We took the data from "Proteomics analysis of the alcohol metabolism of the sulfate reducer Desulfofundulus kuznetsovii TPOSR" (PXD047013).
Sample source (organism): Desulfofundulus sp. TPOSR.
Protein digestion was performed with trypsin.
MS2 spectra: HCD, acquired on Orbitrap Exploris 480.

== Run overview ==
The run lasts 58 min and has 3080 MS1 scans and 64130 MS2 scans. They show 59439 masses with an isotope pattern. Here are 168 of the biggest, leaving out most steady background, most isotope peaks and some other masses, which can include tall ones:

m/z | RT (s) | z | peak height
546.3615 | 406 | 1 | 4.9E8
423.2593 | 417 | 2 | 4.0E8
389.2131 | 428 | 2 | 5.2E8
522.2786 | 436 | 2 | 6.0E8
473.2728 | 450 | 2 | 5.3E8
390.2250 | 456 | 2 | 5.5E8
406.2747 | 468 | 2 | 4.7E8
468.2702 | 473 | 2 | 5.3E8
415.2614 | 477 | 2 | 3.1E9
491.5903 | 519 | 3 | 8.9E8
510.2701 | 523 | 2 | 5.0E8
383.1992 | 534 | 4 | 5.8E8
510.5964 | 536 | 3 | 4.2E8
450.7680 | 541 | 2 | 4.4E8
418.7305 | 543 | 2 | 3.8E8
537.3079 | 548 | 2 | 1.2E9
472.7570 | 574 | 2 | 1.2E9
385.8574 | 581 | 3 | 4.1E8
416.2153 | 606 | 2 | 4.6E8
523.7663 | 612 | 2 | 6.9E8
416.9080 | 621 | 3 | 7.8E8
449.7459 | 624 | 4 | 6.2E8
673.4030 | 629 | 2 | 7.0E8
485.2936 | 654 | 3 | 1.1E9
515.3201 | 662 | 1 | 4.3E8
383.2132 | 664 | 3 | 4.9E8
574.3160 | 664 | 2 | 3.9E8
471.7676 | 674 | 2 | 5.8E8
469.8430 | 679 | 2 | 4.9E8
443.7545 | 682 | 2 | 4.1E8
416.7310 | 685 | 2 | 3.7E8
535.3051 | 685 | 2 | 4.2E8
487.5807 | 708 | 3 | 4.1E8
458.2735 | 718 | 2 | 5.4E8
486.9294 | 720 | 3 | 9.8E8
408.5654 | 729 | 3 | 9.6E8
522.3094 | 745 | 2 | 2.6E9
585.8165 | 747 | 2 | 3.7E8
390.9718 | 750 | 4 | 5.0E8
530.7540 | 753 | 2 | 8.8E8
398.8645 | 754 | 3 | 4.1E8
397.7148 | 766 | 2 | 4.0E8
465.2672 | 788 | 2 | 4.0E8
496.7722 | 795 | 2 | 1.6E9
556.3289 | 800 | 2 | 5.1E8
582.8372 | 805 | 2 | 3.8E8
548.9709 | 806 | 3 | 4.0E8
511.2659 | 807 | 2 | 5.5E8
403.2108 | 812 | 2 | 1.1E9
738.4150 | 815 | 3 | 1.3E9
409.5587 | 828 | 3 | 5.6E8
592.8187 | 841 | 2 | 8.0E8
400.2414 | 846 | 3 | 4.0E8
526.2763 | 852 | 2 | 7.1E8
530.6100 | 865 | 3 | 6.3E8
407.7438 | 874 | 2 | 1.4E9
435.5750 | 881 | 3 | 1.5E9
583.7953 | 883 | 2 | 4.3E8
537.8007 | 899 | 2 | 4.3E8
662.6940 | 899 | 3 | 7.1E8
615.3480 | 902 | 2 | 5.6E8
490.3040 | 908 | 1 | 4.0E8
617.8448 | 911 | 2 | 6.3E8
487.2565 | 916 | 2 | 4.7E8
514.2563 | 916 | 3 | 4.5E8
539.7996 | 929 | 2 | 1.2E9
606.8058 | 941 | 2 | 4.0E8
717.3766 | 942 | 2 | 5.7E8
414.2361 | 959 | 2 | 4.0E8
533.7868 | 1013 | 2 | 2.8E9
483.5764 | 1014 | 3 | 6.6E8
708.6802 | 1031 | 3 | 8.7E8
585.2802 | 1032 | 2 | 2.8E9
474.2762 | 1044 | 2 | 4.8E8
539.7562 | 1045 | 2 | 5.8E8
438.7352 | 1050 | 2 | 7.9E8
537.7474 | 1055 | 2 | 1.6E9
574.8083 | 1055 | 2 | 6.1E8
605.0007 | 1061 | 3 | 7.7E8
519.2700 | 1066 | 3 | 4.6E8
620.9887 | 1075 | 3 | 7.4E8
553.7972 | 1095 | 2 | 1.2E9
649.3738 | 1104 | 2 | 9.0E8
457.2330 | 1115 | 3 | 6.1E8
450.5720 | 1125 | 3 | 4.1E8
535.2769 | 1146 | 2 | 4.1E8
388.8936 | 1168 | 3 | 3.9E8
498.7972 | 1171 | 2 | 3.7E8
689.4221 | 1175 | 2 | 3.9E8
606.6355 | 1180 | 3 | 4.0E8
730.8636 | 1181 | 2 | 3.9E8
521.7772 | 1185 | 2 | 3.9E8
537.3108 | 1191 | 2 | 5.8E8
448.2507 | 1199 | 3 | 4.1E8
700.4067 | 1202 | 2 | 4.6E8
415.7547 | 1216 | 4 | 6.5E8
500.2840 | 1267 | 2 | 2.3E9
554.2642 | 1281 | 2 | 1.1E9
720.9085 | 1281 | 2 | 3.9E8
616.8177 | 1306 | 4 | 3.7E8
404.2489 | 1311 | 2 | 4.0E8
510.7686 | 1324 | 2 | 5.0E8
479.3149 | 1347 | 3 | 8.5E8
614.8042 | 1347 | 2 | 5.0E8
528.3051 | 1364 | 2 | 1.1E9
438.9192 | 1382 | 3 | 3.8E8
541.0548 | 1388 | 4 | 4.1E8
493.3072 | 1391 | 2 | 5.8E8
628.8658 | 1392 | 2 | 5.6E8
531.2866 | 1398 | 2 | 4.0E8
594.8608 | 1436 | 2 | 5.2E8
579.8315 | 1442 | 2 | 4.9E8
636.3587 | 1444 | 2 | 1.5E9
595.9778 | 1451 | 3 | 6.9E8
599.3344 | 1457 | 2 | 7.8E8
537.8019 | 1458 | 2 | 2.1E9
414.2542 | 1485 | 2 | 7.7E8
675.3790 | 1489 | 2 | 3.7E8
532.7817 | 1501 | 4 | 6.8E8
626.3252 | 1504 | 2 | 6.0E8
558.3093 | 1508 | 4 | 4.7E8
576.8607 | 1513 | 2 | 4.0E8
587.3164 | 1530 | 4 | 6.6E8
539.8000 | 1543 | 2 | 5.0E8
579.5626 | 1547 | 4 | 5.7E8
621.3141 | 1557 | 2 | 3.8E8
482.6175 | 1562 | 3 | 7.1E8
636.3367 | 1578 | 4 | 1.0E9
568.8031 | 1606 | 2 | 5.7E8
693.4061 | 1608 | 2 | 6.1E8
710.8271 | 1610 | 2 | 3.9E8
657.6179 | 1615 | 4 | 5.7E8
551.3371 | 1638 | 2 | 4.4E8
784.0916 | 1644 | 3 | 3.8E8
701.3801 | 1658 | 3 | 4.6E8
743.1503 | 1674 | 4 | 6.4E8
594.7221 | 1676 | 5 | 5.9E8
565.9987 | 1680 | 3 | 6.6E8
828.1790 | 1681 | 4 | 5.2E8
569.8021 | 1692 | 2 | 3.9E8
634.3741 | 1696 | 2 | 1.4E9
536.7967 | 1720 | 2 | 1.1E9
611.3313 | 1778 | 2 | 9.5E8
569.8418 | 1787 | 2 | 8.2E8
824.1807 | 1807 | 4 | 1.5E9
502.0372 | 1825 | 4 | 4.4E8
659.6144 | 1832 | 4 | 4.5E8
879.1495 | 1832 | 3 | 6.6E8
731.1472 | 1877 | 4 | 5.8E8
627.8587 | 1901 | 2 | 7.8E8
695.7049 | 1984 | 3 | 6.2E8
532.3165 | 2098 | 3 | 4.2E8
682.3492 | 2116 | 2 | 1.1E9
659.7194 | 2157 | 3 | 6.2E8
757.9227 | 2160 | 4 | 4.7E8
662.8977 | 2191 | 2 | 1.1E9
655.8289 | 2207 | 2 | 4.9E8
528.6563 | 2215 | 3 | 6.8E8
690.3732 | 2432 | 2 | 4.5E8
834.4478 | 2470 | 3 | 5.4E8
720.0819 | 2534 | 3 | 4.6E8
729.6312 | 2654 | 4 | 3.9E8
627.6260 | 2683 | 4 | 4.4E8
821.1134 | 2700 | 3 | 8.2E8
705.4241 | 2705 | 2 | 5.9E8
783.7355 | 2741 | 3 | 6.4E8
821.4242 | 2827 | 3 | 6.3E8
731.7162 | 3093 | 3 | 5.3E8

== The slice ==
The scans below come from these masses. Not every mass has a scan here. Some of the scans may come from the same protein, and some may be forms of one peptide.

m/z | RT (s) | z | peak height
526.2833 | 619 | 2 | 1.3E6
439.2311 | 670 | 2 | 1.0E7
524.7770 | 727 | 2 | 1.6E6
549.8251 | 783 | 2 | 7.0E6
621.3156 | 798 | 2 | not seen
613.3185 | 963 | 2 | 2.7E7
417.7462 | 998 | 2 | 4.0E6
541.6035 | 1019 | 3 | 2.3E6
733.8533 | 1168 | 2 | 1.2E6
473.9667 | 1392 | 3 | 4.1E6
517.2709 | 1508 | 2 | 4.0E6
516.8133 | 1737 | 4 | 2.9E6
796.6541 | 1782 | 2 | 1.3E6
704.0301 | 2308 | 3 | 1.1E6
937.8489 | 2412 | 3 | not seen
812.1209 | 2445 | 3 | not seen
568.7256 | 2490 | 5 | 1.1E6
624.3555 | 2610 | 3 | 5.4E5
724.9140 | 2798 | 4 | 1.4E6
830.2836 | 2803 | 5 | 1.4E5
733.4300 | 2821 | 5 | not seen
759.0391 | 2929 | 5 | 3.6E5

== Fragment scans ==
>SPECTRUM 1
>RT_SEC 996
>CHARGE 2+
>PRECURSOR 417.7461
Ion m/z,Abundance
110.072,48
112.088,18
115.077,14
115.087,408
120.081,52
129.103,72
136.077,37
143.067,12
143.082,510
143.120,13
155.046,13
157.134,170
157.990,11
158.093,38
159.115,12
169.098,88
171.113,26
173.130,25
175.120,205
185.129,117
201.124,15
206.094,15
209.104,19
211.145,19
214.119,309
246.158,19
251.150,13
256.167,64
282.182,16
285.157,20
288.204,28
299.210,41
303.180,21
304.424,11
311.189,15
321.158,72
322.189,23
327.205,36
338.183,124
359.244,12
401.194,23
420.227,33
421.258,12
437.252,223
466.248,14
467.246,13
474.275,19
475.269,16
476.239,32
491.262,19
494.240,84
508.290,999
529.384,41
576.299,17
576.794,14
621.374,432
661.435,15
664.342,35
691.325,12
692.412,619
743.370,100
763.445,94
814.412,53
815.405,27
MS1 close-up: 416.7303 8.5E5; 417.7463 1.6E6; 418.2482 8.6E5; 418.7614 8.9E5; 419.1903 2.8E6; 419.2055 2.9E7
Fragment assignments: 175.120 -> y1 +R, 338.183 -> y2 +Y, 437.252 -> y3 +V, 508.290 -> y4 +A, 621.374 -> y5 +L, 311.189 -> y5++, 692.412 -> y6 +A, 763.445 -> y7 +A, 143.082 -> b2 +AA, 214.119 -> b3 +A, 327.205 -> b4 +L, 158.093 -> y1-NH3, 321.158 -> y2-NH3, 420.227 -> y3-NH3, 491.262 -> y4-NH3, 115.087 -> a2, 299.210 -> a4, 143.120 -> AV-CO internal, 157.134 -> AL-CO internal, 171.113 -> AV internal, 185.129 -> AL internal, 256.167 -> AAL internal, 112.088 -> imm R-NH3, 136.077 -> imm Y
ID: AAALAVYR (very strong, 99%)

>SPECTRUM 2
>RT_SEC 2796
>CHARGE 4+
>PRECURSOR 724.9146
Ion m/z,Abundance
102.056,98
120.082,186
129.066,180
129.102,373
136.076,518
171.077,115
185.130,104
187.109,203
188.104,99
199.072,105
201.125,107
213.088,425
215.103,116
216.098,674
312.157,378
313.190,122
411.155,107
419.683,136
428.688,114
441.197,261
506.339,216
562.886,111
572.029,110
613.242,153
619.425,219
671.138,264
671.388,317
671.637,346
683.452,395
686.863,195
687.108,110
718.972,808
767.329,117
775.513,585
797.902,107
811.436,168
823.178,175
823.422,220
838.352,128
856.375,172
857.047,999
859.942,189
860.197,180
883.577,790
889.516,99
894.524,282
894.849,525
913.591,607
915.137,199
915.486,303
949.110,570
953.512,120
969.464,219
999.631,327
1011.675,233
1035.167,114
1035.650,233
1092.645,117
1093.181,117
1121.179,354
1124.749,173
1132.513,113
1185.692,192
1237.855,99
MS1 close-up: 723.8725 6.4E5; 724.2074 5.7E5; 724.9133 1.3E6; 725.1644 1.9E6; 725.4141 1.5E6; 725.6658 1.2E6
Fragment assignments: 883.577 -> y8, 1011.675 -> y9 +K, 506.339 -> y9++, 1124.749 -> y10 +I, 562.886 -> y10++, 1237.855 -> y11 +L, 619.425 -> y11++, 683.452 -> y12++ +Q, 718.972 -> y13++ +A, 775.513 -> y14++ +L, 857.047 -> y15++ +Y, 913.591 -> y16++ +L, 949.110 -> y17++ +A, 999.631 -> y18++ +T, 1121.179 -> y21++ +GDA, 1185.692 -> y22++ +E, 894.524 -> y25+++ +PDV, 671.138 -> y25++++, 216.098 -> b2 +TN, 199.072 -> b2-NH3, 411.155 -> b4-NH3, 188.104 -> a2, 185.130 -> AL internal, 187.109 -> DV-CO internal, 201.125 -> VT internal, 213.088 -> PD internal, 215.103 -> DV internal, 312.157 -> PDV internal, 313.190 -> LAQ internal, 441.197 -> PDVE internal, 102.056 -> imm E, 136.076 -> imm Y, 671.388 -> y25++++ iso1, 671.637 -> y25++++ iso2
ID: TNPDVEGDATALYLAQLIKPLGLKVTR (very strong, 99%)

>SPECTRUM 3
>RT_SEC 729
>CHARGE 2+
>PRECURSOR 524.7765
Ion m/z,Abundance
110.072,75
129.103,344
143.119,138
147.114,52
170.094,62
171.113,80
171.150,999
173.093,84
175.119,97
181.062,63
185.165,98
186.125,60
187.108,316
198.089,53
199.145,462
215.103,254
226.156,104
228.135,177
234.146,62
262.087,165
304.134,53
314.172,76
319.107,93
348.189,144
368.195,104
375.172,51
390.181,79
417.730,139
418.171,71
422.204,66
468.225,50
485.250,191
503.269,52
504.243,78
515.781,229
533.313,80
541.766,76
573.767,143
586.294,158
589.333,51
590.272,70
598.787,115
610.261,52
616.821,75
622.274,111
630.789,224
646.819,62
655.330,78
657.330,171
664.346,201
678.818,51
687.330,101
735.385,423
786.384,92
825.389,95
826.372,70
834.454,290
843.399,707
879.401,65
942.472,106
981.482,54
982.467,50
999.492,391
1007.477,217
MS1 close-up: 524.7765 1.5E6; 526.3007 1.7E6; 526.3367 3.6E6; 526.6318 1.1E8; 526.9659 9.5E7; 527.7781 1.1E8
Fragment assignments: 175.119 -> y1 +R, 664.346 -> y5, 735.385 -> y6 +A, 368.195 -> y6++, 834.454 -> y7 +V, 417.730 -> y7++, 215.103 -> b2 +DV, 314.172 -> b3 +V, 187.108 -> a2
ID: DVVAMEKTR (moderate, 80%)
Apparently also in the isolation window: VVINM[Oxidation]GVGEATHNSK, charge 3, m/z 524.60; its peaks: 147.114 -> y1, 199.145 -> b2, 234.146 -> y2, 348.189 -> y3, 485.250 -> y4, 586.294 -> y5, 657.330 -> y6, 843.399 -> y8, 942.472 -> y9, 999.492 -> y10

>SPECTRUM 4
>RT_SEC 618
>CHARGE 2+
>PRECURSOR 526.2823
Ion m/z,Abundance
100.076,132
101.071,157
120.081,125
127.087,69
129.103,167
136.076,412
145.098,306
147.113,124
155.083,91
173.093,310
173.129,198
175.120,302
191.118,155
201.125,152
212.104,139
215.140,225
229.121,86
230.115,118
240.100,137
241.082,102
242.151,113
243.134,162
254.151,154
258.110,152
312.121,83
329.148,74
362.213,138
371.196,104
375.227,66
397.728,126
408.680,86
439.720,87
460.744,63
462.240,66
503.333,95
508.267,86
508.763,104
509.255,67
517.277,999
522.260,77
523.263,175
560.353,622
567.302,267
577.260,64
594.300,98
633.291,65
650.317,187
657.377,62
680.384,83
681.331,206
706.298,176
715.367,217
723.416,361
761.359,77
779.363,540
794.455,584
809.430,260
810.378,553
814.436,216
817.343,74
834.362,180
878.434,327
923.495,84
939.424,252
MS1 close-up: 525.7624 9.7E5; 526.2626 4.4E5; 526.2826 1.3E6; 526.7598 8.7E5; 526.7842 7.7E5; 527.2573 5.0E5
Fragment assignments: 175.120 -> y1 +R, 503.333 -> y4 +SLK, 560.353 -> y5 +G, 723.416 -> y6 +Y, 362.213 -> y6++, 794.455 -> y7 +A, 397.728 -> y7++, 923.495 -> y8 +E, 258.110 -> b2 +QE, 329.148 -> b3 +A, 240.100 -> b2-H2O, 241.082 -> b2-NH3, 312.121 -> b3-NH3, 101.071 -> a1, 230.115 -> a2, 517.277 -> p-H2O++, 136.076 -> imm Y
ID: QEAYGSLKR (very strong, 99%)
Apparently also in the isolation window: ATVEQM[Oxidation]VEK, charge 2, m/z 525.76; its peaks: 147.113 -> y1, 173.093 -> b2, 375.227 -> y3, 522.260 -> y4, 650.317 -> y5, 779.363 -> y6, 878.434 -> y7

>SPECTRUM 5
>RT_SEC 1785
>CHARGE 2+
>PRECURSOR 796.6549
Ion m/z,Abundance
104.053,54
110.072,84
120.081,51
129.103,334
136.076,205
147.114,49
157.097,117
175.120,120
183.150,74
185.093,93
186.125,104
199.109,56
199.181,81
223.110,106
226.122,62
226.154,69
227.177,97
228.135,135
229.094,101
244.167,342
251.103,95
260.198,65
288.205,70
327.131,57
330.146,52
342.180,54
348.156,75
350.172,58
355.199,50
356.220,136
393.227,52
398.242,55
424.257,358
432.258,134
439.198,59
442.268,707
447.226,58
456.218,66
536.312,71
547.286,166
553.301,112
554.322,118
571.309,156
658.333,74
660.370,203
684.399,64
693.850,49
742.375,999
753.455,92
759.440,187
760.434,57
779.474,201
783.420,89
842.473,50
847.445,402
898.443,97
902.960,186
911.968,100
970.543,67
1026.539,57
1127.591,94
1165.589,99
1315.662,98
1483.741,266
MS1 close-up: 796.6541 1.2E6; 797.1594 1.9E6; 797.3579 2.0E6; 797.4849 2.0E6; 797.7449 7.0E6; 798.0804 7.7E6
Fragment assignments: none
ID: unknown

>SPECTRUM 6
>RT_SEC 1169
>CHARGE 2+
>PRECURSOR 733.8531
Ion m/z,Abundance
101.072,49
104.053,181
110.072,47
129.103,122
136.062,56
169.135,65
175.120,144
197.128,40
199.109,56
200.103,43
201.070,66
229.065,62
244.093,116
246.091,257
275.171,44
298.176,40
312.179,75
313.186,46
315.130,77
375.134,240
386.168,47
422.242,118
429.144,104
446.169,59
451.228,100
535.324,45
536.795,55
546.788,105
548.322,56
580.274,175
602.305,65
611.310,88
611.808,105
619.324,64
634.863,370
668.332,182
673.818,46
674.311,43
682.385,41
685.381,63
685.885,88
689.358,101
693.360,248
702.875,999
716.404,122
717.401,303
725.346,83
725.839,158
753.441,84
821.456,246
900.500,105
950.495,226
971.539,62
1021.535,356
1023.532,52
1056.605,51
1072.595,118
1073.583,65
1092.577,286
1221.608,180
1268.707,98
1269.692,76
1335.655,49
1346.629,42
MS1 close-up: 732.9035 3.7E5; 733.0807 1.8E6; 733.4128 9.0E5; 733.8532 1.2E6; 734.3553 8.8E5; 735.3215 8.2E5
Fragment assignments: none
ID: unidentified

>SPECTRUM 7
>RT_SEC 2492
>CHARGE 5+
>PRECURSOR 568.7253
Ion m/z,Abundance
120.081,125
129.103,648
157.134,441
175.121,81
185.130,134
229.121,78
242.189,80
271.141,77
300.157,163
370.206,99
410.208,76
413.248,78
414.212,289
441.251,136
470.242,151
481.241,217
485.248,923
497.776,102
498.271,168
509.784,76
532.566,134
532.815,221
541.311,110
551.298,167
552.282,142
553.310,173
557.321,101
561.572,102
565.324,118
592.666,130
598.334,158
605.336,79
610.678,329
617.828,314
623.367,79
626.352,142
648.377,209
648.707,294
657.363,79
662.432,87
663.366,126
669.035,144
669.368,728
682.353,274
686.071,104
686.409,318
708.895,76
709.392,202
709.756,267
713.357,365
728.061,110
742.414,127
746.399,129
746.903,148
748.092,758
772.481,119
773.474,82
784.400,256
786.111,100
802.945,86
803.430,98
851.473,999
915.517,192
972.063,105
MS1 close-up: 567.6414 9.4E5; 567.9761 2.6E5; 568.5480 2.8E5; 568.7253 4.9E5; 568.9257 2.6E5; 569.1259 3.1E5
Fragment assignments: 175.121 -> y1 +R, 553.310 -> y9++, 617.828 -> y10++ +E, 682.353 -> y11++ +E, 746.399 -> y12++ +K, 802.945 -> y13++ +L, 851.473 -> y14++ +P, 915.517 -> y15++ +K, 610.678 -> y15+++, 972.063 -> y16++ +I, 648.377 -> y16+++, 686.071 -> y17+++ +L, 709.756 -> y18+++ +A, 748.092 -> y19+++ +D, 414.212 -> b3 +RQE, 485.248 -> b4 +A, 598.334 -> b5 +I, 713.357 -> b6 +D, 784.400 -> b7 +A, 565.324 -> p-NH3^5, 157.134 -> AI-CO internal, 185.130 -> AI internal, 229.121 -> ID internal, 242.189 -> IK internal, 300.157 -> AID internal, 648.707 -> y16+++ iso1, 746.903 -> y12++ iso1
ID: RQEAIDALIKPLKEELARYEAQVR (very strong, 99%)

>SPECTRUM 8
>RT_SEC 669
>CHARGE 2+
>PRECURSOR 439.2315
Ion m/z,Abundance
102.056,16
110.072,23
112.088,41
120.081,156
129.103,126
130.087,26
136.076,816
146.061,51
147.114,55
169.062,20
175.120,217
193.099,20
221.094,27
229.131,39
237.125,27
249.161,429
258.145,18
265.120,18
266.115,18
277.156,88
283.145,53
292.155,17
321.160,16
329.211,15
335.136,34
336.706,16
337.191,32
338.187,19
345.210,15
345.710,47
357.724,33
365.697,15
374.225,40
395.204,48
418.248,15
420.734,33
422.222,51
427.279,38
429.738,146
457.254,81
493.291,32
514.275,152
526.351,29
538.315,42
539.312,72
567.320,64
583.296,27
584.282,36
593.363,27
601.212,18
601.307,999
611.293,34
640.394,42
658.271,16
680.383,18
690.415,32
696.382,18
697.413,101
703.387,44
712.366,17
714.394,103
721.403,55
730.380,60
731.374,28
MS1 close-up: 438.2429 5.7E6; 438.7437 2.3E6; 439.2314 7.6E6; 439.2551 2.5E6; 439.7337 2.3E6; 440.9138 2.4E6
Fragment assignments: 175.120 -> y1 +R, 457.254 -> y4 +PAN, 229.131 -> y4++, 514.275 -> y5 +G, 601.307 -> y6 +S, 714.394 -> y7 +L, 277.156 -> b2 +YL, 583.296 -> y6-H2O, 584.282 -> y6-NH3, 292.155 -> y6-H2O++, 696.382 -> y7-H2O, 249.161 -> a2, 258.145 -> LSG internal, 112.088 -> imm R-NH3, 136.076 -> imm Y
ID: YLSGPANR (very strong, 99%)

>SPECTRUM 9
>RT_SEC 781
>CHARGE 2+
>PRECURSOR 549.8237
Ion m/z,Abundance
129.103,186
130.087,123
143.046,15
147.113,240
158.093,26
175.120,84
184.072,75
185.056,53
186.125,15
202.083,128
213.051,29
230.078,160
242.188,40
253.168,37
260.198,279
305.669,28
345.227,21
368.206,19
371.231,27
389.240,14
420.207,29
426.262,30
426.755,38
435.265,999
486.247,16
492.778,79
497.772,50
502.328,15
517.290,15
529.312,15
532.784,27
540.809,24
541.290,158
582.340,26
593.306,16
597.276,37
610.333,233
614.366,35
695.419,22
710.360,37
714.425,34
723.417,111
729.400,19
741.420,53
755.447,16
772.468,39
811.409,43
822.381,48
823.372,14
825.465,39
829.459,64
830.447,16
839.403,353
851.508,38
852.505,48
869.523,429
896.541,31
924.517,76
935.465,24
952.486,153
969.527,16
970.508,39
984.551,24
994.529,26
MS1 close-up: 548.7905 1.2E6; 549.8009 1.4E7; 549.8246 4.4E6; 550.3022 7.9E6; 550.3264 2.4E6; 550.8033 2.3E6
Fragment assignments: 175.120 -> y1 +R, 345.227 -> y3 +AV, 714.425 -> y6 +QLQ, 829.459 -> y7 +D, 825.465 -> b7, 924.517 -> b8 +V, 158.093 -> y1-NH3, 253.168 -> b2-NH3, 896.541 -> a8
ID: LRDQLQAVR (strong, 90%)
Apparently also in the isolation window: NDPNRIELK, charge 2, m/z 549.80; its peaks: 147.113 -> y1, 230.078 -> b2, 260.198 -> y2, 389.240 -> y3, 502.328 -> y4, 597.276 -> b5, 710.360 -> b6, 772.468 -> y6, 839.403 -> b7, 869.523 -> y7, 952.486 -> b8, 984.551 -> y8

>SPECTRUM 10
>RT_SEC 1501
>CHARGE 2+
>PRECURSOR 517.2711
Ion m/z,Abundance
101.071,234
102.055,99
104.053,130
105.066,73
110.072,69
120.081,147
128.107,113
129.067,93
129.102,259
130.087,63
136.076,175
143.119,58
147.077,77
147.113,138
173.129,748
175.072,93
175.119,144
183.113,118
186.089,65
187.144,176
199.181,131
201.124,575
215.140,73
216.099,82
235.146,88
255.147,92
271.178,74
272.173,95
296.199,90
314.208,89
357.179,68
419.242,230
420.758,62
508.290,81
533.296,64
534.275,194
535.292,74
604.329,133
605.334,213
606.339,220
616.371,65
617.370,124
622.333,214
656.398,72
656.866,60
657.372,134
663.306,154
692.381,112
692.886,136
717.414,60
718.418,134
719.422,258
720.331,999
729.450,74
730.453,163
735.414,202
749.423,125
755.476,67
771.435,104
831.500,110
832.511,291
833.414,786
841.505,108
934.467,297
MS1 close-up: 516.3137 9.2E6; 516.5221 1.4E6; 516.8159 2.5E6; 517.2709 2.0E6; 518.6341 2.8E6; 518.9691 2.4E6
Fragment assignments: 175.119 -> y1 +R, 272.173 -> y2 +P, 419.242 -> y3 +F, 534.275 -> y4 +D, 663.306 -> y5 +E, 720.331 -> y6 +G, 833.414 -> y7 +L, 934.467 -> y8 +T, 201.124 -> b2 +VT, 314.208 -> b3 +L, 255.147 -> y2-NH3, 183.113 -> b2-H2O, 296.199 -> b3-H2O, 173.129 -> a2, 187.144 -> TL-CO internal, 215.140 -> TL internal, 102.055 -> imm E, 120.081 -> imm F
ID: VTLGEDFPR (very strong, 99%)

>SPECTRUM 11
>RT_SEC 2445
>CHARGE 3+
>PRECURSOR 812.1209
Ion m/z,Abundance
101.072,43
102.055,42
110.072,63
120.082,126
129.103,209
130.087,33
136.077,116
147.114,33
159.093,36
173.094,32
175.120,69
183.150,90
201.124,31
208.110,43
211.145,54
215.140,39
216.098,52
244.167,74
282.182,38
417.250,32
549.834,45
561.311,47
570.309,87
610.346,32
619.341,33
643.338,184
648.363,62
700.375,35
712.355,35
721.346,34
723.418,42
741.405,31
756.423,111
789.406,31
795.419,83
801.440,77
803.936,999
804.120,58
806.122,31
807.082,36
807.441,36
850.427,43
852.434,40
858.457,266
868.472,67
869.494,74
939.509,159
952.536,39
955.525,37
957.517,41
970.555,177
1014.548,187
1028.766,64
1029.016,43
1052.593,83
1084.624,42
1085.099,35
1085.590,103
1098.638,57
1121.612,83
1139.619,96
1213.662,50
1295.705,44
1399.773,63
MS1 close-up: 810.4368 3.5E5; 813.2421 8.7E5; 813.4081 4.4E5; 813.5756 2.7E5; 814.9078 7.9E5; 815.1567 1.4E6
Fragment assignments: 147.114 -> y1 +K, 801.440 -> y7, 858.457 -> y8 +G, 957.517 -> y9 +V, 1014.548 -> y10 +G, 1085.590 -> y11 +A, 1295.705 -> y13 +PL, 648.363 -> y13++, 570.309 -> b5, 868.472 -> b8 +LQG, 939.509 -> b9 +A, 1052.593 -> b10 +I, 1139.619 -> b11 +S, 129.103 -> y1-H2O, 130.087 -> y1-NH3, 803.936 -> y17-NH3++, 1121.612 -> b11-H2O, 561.311 -> b11-H2O++, 806.122 -> p-H2O+++, 183.150 -> PL-CO internal, 201.124 -> IS internal, 211.145 -> PL internal, 215.140 -> LT internal, 282.182 -> PLA internal, 101.072 -> imm Q, 110.072 -> imm H, 136.077 -> imm Y
ID: GLYHVLQGAISPLAGVGPDDLTIK (strong, 90%)

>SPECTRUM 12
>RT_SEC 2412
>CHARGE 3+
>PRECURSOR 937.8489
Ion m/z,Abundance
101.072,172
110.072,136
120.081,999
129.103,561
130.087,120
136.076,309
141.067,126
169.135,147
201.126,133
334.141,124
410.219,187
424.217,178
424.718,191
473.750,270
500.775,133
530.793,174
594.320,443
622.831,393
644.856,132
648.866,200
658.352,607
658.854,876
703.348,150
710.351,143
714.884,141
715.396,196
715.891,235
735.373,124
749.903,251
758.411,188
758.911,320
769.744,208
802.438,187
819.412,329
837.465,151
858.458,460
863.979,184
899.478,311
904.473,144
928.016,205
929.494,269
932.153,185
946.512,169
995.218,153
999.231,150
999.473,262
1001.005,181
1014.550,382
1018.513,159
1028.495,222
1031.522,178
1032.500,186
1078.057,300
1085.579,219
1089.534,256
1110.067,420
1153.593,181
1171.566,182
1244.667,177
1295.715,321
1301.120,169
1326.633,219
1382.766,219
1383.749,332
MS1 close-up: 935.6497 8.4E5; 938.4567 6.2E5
Fragment assignments: 858.458 -> y8, 1014.550 -> y10 +GV, 1085.579 -> y11 +A, 1295.715 -> y13 +PL, 1382.766 -> y14 +S, 710.351 -> b6, 424.217 -> b7++ +H, 473.750 -> b8++ +V, 594.320 -> b10++ +LQ, 1244.667 -> b11 +G, 622.831 -> b11++, 658.352 -> b12++ +A, 714.884 -> b13++ +I, 758.411 -> b14++ +S, 129.103 -> y1-H2O, 130.087 -> y1-NH3, 749.903 -> b14-NH3++, 101.072 -> imm Q, 110.072 -> imm H, 136.076 -> imm Y, 424.718 -> b7++ iso1, 658.854 -> b12++ iso1, 758.911 -> b14++ iso1
ID: GYRGLYHVLQGAISPLAGVGPDDLTIK isolated at M+1 (strong, 90%)

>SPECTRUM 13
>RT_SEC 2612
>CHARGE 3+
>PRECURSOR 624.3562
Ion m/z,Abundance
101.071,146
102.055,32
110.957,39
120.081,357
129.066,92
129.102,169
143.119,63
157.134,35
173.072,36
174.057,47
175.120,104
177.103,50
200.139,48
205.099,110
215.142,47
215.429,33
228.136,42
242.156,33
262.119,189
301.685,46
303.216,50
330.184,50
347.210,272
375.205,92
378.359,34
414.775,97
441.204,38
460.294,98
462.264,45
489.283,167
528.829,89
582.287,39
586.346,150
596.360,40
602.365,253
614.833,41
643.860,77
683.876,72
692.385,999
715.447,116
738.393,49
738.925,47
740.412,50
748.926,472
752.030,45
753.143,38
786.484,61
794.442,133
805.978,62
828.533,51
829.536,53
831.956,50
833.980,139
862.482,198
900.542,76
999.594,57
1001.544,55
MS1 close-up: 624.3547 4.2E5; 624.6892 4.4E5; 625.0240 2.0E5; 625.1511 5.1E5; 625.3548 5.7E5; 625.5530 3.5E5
Fragment assignments: 175.120 -> y1 +R, 602.365 -> y5, 301.685 -> y5++, 715.447 -> y6 +I, 828.533 -> y7 +L, 414.775 -> y7++, 528.829 -> y9++ +LD, 586.346 -> y10++ +D, 643.860 -> y11++ +D, 692.385 -> y12++ +P, 748.926 -> y13++ +L, 833.980 -> y15++ +GI, 862.482 -> y16++ +G, 205.099 -> b2 +FG, 262.119 -> b3 +G, 375.205 -> b4 +I, 683.876 -> y12-NH3++, 740.412 -> y13-NH3++, 177.103 -> a2, 347.210 -> a4, 228.136 -> GGI internal, 120.081 -> imm F, 829.536 -> y7 iso1
ID: FGGILPDDLDLITGRLR (very strong, 99%)

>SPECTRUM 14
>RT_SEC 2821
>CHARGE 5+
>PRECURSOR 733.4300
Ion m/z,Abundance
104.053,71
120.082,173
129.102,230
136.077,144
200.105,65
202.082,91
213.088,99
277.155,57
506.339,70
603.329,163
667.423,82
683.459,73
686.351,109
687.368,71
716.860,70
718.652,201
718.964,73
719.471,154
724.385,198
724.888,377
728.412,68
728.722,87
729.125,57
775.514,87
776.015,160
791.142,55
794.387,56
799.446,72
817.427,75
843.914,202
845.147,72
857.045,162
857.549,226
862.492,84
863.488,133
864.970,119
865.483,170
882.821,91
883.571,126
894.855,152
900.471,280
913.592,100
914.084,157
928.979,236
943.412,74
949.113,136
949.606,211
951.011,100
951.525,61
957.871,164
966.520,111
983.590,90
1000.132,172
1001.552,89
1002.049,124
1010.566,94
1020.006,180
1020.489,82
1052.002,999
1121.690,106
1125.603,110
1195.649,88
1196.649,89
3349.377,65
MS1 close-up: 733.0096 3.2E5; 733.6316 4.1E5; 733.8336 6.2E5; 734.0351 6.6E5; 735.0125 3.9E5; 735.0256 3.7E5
Compared with scan 2, this peptide measures about 766.48 Da heavier. Recurring here: scan 2's y8, y9++, y12++, y13++, y14++, y15++, y16++ and y17++.
Fragment assignments: 883.571 -> y8, 506.339 -> y9++ +K, 683.459 -> y12++ +QLI, 718.964 -> y13++ +A, 775.514 -> y14++ +L, 857.045 -> y15++ +Y, 913.592 -> y16++ +L, 949.113 -> y17++ +A, 136.077 -> imm Y, 776.015 -> y14++ iso1, 857.549 -> y15++ iso1
ID: IKEVILATNPDVEGDATALYLAQLIKPLGLKVTR (weak, 60%)

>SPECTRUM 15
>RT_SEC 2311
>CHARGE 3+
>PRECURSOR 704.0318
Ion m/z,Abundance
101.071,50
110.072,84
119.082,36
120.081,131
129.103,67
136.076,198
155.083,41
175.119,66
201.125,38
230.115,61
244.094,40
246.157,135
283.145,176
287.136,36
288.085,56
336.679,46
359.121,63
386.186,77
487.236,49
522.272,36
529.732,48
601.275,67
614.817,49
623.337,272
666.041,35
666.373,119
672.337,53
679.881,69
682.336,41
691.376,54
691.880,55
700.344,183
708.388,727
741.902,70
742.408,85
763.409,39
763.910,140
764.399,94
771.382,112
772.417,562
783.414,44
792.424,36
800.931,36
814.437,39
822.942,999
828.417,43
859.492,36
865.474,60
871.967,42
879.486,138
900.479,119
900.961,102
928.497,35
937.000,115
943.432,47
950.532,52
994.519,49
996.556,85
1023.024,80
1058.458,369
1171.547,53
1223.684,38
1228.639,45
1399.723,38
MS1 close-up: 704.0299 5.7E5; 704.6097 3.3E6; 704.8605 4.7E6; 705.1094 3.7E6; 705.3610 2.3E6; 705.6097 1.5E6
Fragment assignments: 175.119 -> y1 +R, 859.492 -> y7, 996.556 -> y8 +H, 1223.684 -> y11 +GAV, 691.376 -> y13++ +SA, 741.902 -> y14++ +T, 871.967 -> y16++ +PY, 900.479 -> y17++ +G, 814.437 -> y15-H2O++, 283.145 -> a2, 110.072 -> imm H, 120.081 -> imm F, 136.076 -> imm Y, 691.880 -> y13++ iso1, 742.408 -> y14++ iso1
ID: YFGPYTSAGAVHETLDLLR (strong, 90%)
Apparently also in the isolation window: TFHTGGVAGDDITQGLPRVEELFEAR, charge 4, m/z 704.61; its peaks: 246.157 -> y2, 386.186 -> b3, 487.236 -> b4, 522.272 -> y4, 601.275 -> b6, 700.344 -> b7, 764.399 -> y6, 771.382 -> b8, 943.432 -> b10, 1058.458 -> b11, 1171.547 -> b12

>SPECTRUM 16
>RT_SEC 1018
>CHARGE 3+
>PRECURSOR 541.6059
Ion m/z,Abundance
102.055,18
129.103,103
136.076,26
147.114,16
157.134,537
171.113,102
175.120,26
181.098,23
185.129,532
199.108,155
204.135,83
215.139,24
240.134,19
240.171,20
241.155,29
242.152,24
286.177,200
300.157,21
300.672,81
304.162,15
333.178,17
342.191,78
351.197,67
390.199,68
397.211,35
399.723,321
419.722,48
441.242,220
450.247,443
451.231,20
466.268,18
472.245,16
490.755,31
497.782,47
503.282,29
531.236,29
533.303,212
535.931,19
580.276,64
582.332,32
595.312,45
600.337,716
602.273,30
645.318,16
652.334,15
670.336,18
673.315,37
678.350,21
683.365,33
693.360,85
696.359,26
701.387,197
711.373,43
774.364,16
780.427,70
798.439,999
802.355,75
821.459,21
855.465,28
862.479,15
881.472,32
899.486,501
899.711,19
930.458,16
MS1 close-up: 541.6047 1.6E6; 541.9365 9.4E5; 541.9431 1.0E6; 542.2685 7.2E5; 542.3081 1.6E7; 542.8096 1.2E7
Fragment assignments: none
ID: unidentified

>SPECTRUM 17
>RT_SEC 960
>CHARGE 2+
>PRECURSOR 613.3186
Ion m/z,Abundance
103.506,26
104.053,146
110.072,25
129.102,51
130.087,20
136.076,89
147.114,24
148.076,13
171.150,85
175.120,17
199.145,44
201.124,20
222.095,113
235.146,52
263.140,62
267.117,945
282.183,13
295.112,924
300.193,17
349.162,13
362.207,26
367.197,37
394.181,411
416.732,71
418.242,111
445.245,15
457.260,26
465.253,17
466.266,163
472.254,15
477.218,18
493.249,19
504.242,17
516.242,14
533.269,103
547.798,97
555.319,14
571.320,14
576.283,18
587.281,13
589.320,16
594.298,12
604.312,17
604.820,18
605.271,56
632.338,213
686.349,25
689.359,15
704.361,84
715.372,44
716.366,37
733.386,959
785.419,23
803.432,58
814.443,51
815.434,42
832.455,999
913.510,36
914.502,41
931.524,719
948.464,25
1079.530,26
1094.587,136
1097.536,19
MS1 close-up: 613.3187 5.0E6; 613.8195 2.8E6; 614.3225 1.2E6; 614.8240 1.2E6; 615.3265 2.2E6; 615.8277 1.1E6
Fragment assignments: 147.114 -> y1 +K, 418.242 -> y3 +RD, 533.269 -> y4 +D, 632.338 -> y5 +V, 733.386 -> y6 +T, 367.197 -> y6++, 832.455 -> y7 +V, 416.732 -> y7++, 931.524 -> y8 +V, 466.266 -> y8++, 1094.587 -> y9 +Y, 547.798 -> y9++, 295.112 -> b2 +MY, 394.181 -> b3 +V, 493.249 -> b4 +V, 594.298 -> b5 +T, 1079.530 -> b9, 129.102 -> y1-H2O, 130.087 -> y1-NH3, 516.242 -> y4-NH3, 715.372 -> y6-H2O, 716.366 -> y6-NH3, 814.443 -> y7-H2O, 815.434 -> y7-NH3, 913.510 -> y8-H2O, 914.502 -> y8-NH3, 457.260 -> y8-H2O++, 576.283 -> b5-H2O, 267.117 -> a2, 465.253 -> a4, 604.312 -> p-H2O++, 171.150 -> VV-CO internal, 199.145 -> VV internal, 201.124 -> VT internal, 235.146 -> YV-CO internal, 263.140 -> YV internal, 282.183 -> VVT-H2O internal, 300.193 -> VVT internal, 362.207 -> YVV internal, 472.254 -> TVDR internal, 104.053 -> imm M, 136.076 -> imm Y
ID: MYVVTVDRDK (very strong, 99%)

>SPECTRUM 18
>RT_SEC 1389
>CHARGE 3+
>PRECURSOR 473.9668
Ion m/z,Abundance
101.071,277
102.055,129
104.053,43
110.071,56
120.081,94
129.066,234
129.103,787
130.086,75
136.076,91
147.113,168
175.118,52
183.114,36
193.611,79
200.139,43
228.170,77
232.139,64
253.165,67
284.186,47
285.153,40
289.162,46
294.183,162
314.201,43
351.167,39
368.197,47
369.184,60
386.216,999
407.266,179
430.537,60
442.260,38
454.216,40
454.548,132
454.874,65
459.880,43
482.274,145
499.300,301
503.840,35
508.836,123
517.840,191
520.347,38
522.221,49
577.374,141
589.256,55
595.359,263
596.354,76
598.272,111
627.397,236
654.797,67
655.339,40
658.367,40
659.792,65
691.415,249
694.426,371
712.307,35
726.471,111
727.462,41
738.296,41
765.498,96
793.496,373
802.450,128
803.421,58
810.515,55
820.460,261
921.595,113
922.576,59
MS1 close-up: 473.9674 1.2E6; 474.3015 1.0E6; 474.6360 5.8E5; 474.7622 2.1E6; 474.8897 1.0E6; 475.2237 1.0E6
Fragment assignments: 175.118 -> y1 +R, 232.139 -> y2 +G, 289.162 -> y3 +G, 386.216 -> y4 +P, 193.611 -> y4++, 499.300 -> y5 +L, 627.397 -> y6 +K, 314.201 -> y6++, 726.471 -> y7 +V, 482.274 -> b4, 595.359 -> b5 +L, 694.426 -> b6 +V, 793.496 -> b7 +V, 921.595 -> b8 +K, 517.840 -> b9++ +L, 369.184 -> y4-NH3, 253.165 -> b2-NH3, 508.836 -> b9-H2O++, 765.498 -> a7, 228.170 -> VK internal
ID: LRPDLVVKLPGGR (very strong, 99%)
Apparently also in the isolation window: GAENGILFK, charge 2, m/z 474.76; its peaks: 129.066 -> b2, 147.113 -> y1, 294.183 -> y2, 407.266 -> y3, 520.347 -> y4, 577.374 -> y5, 655.339 -> b7, 691.415 -> y6, 820.460 -> y7

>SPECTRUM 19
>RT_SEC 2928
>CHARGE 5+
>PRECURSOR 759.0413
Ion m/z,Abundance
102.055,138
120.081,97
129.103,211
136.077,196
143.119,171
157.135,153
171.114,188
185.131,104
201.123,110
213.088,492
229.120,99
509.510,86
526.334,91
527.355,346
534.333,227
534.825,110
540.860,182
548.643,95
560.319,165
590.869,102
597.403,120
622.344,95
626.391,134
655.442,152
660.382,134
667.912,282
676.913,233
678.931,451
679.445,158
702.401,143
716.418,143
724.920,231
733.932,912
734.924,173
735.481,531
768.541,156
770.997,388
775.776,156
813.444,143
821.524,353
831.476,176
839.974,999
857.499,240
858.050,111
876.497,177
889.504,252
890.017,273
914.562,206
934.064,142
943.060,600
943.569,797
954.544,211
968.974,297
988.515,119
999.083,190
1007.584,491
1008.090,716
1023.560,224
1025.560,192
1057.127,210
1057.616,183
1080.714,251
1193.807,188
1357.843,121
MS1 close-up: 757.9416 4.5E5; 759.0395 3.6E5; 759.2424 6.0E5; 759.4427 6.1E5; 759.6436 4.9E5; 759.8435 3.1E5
Fragment assignments: 527.355 -> y5, 655.442 -> y6 +K, 768.541 -> y7 +I, 1080.714 -> y10 +AQL, 540.860 -> y10++, 1193.807 -> y11 +L, 597.403 -> y11++, 678.931 -> y12++ +Y, 735.481 -> y13++ +L, 770.997 -> y14++ +A, 821.524 -> y15++ +T, 914.562 -> y17++ +DA, 943.060 -> y18++ +G, 1007.584 -> y19++ +E, 1057.127 -> y20++ +V, 775.776 -> y22+++ +PD, 171.114 -> b2 +LG, 954.544 -> b9, 534.333 -> b10++ +I, 590.869 -> b11++ +L, 626.391 -> b12++ +A, 676.913 -> b13++ +T, 733.932 -> b14++ +N, 839.974 -> b16++ +PD, 560.319 -> b16+++, 889.504 -> b17++ +V, 129.103 -> y1-H2O, 934.064 -> y18-H2O++, 999.083 -> y19-NH3++, 667.912 -> b13-H2O++, 724.920 -> b14-H2O++, 143.119 -> a2, 157.135 -> LA-CO internal, 185.131 -> LA internal, 201.123 -> EV-CO internal, 213.088 -> PD internal, 229.120 -> EV internal, 102.055 -> imm E, 136.077 -> imm Y, 943.569 -> y18++ iso1, 1008.090 -> y19++ iso1
ID: LGEGKIKEVILATNPDVEGDATALYLAQLIKPLGLK (very strong, 99%)

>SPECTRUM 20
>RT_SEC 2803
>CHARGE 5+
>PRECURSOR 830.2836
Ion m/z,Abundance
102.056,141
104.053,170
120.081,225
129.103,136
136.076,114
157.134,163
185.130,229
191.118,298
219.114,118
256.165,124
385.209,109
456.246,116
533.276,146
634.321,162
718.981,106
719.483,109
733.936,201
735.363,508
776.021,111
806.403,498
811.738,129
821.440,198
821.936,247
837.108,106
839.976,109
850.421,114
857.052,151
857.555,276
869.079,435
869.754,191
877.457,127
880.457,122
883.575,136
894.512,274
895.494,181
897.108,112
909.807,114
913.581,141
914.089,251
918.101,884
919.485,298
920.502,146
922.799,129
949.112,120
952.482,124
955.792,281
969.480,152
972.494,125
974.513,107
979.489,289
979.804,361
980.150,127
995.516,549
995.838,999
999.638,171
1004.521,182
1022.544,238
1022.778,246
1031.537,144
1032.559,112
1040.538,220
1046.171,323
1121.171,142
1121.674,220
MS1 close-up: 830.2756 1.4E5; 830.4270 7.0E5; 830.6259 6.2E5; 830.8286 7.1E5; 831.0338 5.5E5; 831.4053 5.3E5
Against scan 19, the neutral mass is about 356.21 Da heavier. Recurring here: scan 19's b14++ and b16++. Moved by the same mass, divided by the ion's charge: that scan's y5 to 883.575 (y8 here), y10++ to 718.981 (y13++ here), y12++ to 857.052 (y15++ here), y13++ to 913.581 (y16++ here), y14++ to 949.112 (y17++ here).
Fragment assignments: 883.575 -> y8, 718.981 -> y13++, 857.052 -> y15++ +YL, 913.581 -> y16++ +L, 949.112 -> y17++ +A, 999.638 -> y18++ +T, 1121.171 -> y21++ +GDA, 894.512 -> y25+++, 733.936 -> b14++, 839.976 -> b16++ +PD, 1031.537 -> b20-NH3++, 102.056 -> imm E, 136.076 -> imm Y, 719.483 -> y13++ iso1, 857.555 -> y15++ iso1, 914.089 -> y16++ iso1, 1121.674 -> y21++ iso1
ID: LGEGKIKEVILATNPDVEGDATALYLAQLIKPLGLKVTR (weak, 60%)

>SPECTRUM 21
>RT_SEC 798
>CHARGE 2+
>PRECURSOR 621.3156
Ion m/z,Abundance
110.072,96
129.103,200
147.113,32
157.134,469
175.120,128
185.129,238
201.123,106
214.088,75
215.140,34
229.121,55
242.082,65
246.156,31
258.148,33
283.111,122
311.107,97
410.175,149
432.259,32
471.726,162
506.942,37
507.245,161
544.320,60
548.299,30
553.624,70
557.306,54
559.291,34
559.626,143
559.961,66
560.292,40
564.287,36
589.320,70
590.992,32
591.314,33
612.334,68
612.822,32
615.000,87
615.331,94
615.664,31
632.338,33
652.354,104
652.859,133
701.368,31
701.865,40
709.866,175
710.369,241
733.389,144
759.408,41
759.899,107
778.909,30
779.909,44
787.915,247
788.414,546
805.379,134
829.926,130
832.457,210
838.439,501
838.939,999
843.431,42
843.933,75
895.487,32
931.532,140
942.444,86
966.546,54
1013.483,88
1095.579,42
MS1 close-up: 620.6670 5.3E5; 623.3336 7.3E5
Compared with scan 17, this peptide measures about 15.99 Da heavier. Shared peaks include that scan's y1, y5, y6, y7 and y8. Moved by the same mass: that scan's b2 to 311.107, b3 to 410.175.
Fragment assignments: 147.113 -> y1 +K, 632.338 -> y5, 733.389 -> y6 +T, 832.457 -> y7 +V, 931.532 -> y8 +V, 311.107 -> b2 +M[Oxidation]Y, 410.175 -> b3 +V, 129.103 -> y1-H2O, 283.111 -> a2, 589.320 -> p-CH4SO++
ID: M[Oxidation]YVVTVDRDK (strong, 90%)

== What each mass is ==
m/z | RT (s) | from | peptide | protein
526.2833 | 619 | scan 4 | QEAYGSLKR | DNA recombination protein RmuC (A0A1M6IJX5)
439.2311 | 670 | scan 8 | YLSGPANR | recR
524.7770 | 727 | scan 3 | DVVAMEKTR (uncertain) | recR, if the peptide is right
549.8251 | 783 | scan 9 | LRDQLQAVR | uvrC
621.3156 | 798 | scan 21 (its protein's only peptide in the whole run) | M[Oxidation]YVVTVDRDK | Ferredoxin (A0A6N7ISX8) (rests on one peptide)
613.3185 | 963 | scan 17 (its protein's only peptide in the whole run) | MYVVTVDRDK | Ferredoxin (A0A6N7ISX8) (rests on one peptide)
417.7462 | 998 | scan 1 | AAALAVYR | uvrC
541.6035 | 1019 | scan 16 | unlabelled | -
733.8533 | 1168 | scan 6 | unlabelled | -
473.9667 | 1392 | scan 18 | LRPDLVVKLPGGR | DNA recombination protein RmuC (A0A1M6IJX5)
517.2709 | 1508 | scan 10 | VTLGEDFPR | uvrC
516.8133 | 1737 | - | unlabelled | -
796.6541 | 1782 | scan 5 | unlabelled | -
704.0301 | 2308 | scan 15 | YFGPYTSAGAVHETLDLLR | uvrC
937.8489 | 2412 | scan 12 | GYRGLYHVLQGAISPLAGVGPDDLTIK isolated at M+1 | recR
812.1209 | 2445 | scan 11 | GLYHVLQGAISPLAGVGPDDLTIK | recR
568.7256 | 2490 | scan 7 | RQEAIDALIKPLKEELARYEAQVR | DNA recombination protein RmuC (A0A1M6IJX5)
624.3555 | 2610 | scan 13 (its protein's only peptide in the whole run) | FGGILPDDLDLITGRLR | Competence/damage-inducible protein A (A0A6N7ISY6) (rests on one peptide)
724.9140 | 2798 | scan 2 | TNPDVEGDATALYLAQLIKPLGLKVTR | recR
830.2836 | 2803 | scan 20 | LGEGKIKEVILATNPDVEGDATALYLAQLIKPLGLKVTR (uncertain) | recR, if the peptide is right
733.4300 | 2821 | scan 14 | IKEVILATNPDVEGDATALYLAQLIKPLGLKVTR (uncertain) | recR, if the peptide is right
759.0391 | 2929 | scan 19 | LGEGKIKEVILATNPDVEGDATALYLAQLIKPLGLK | recR

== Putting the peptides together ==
- Scans 1, 9, 10 and 15: 4 peptides of UvrABC system protein C (uvrC, A0A1M6C3B0, Desulfofundulus thermosubterraneus). These scans cover residues 104-112, 126-144, 230-238 and 608-615 of its 619 residues.
- Scans 2, 8, 11, 12 and 19: 5 peptides of Recombination protein RecR (recR, A0A1M6HTX5, Desulfofundulus thermosubterraneus). These scans cover residues 3-10, 100-126 and 132-170 of its 199 residues. Scans 3, 14 and 20 may belong here too.
- Scans 4, 7 and 18: 3 peptides of DNA recombination protein RmuC (SAMN02745219_02356, A0A1M6IJX5, Desulfofundulus thermosubterraneus). These scans cover residues 144-167, 174-182 and 247-259 of its 458 residues.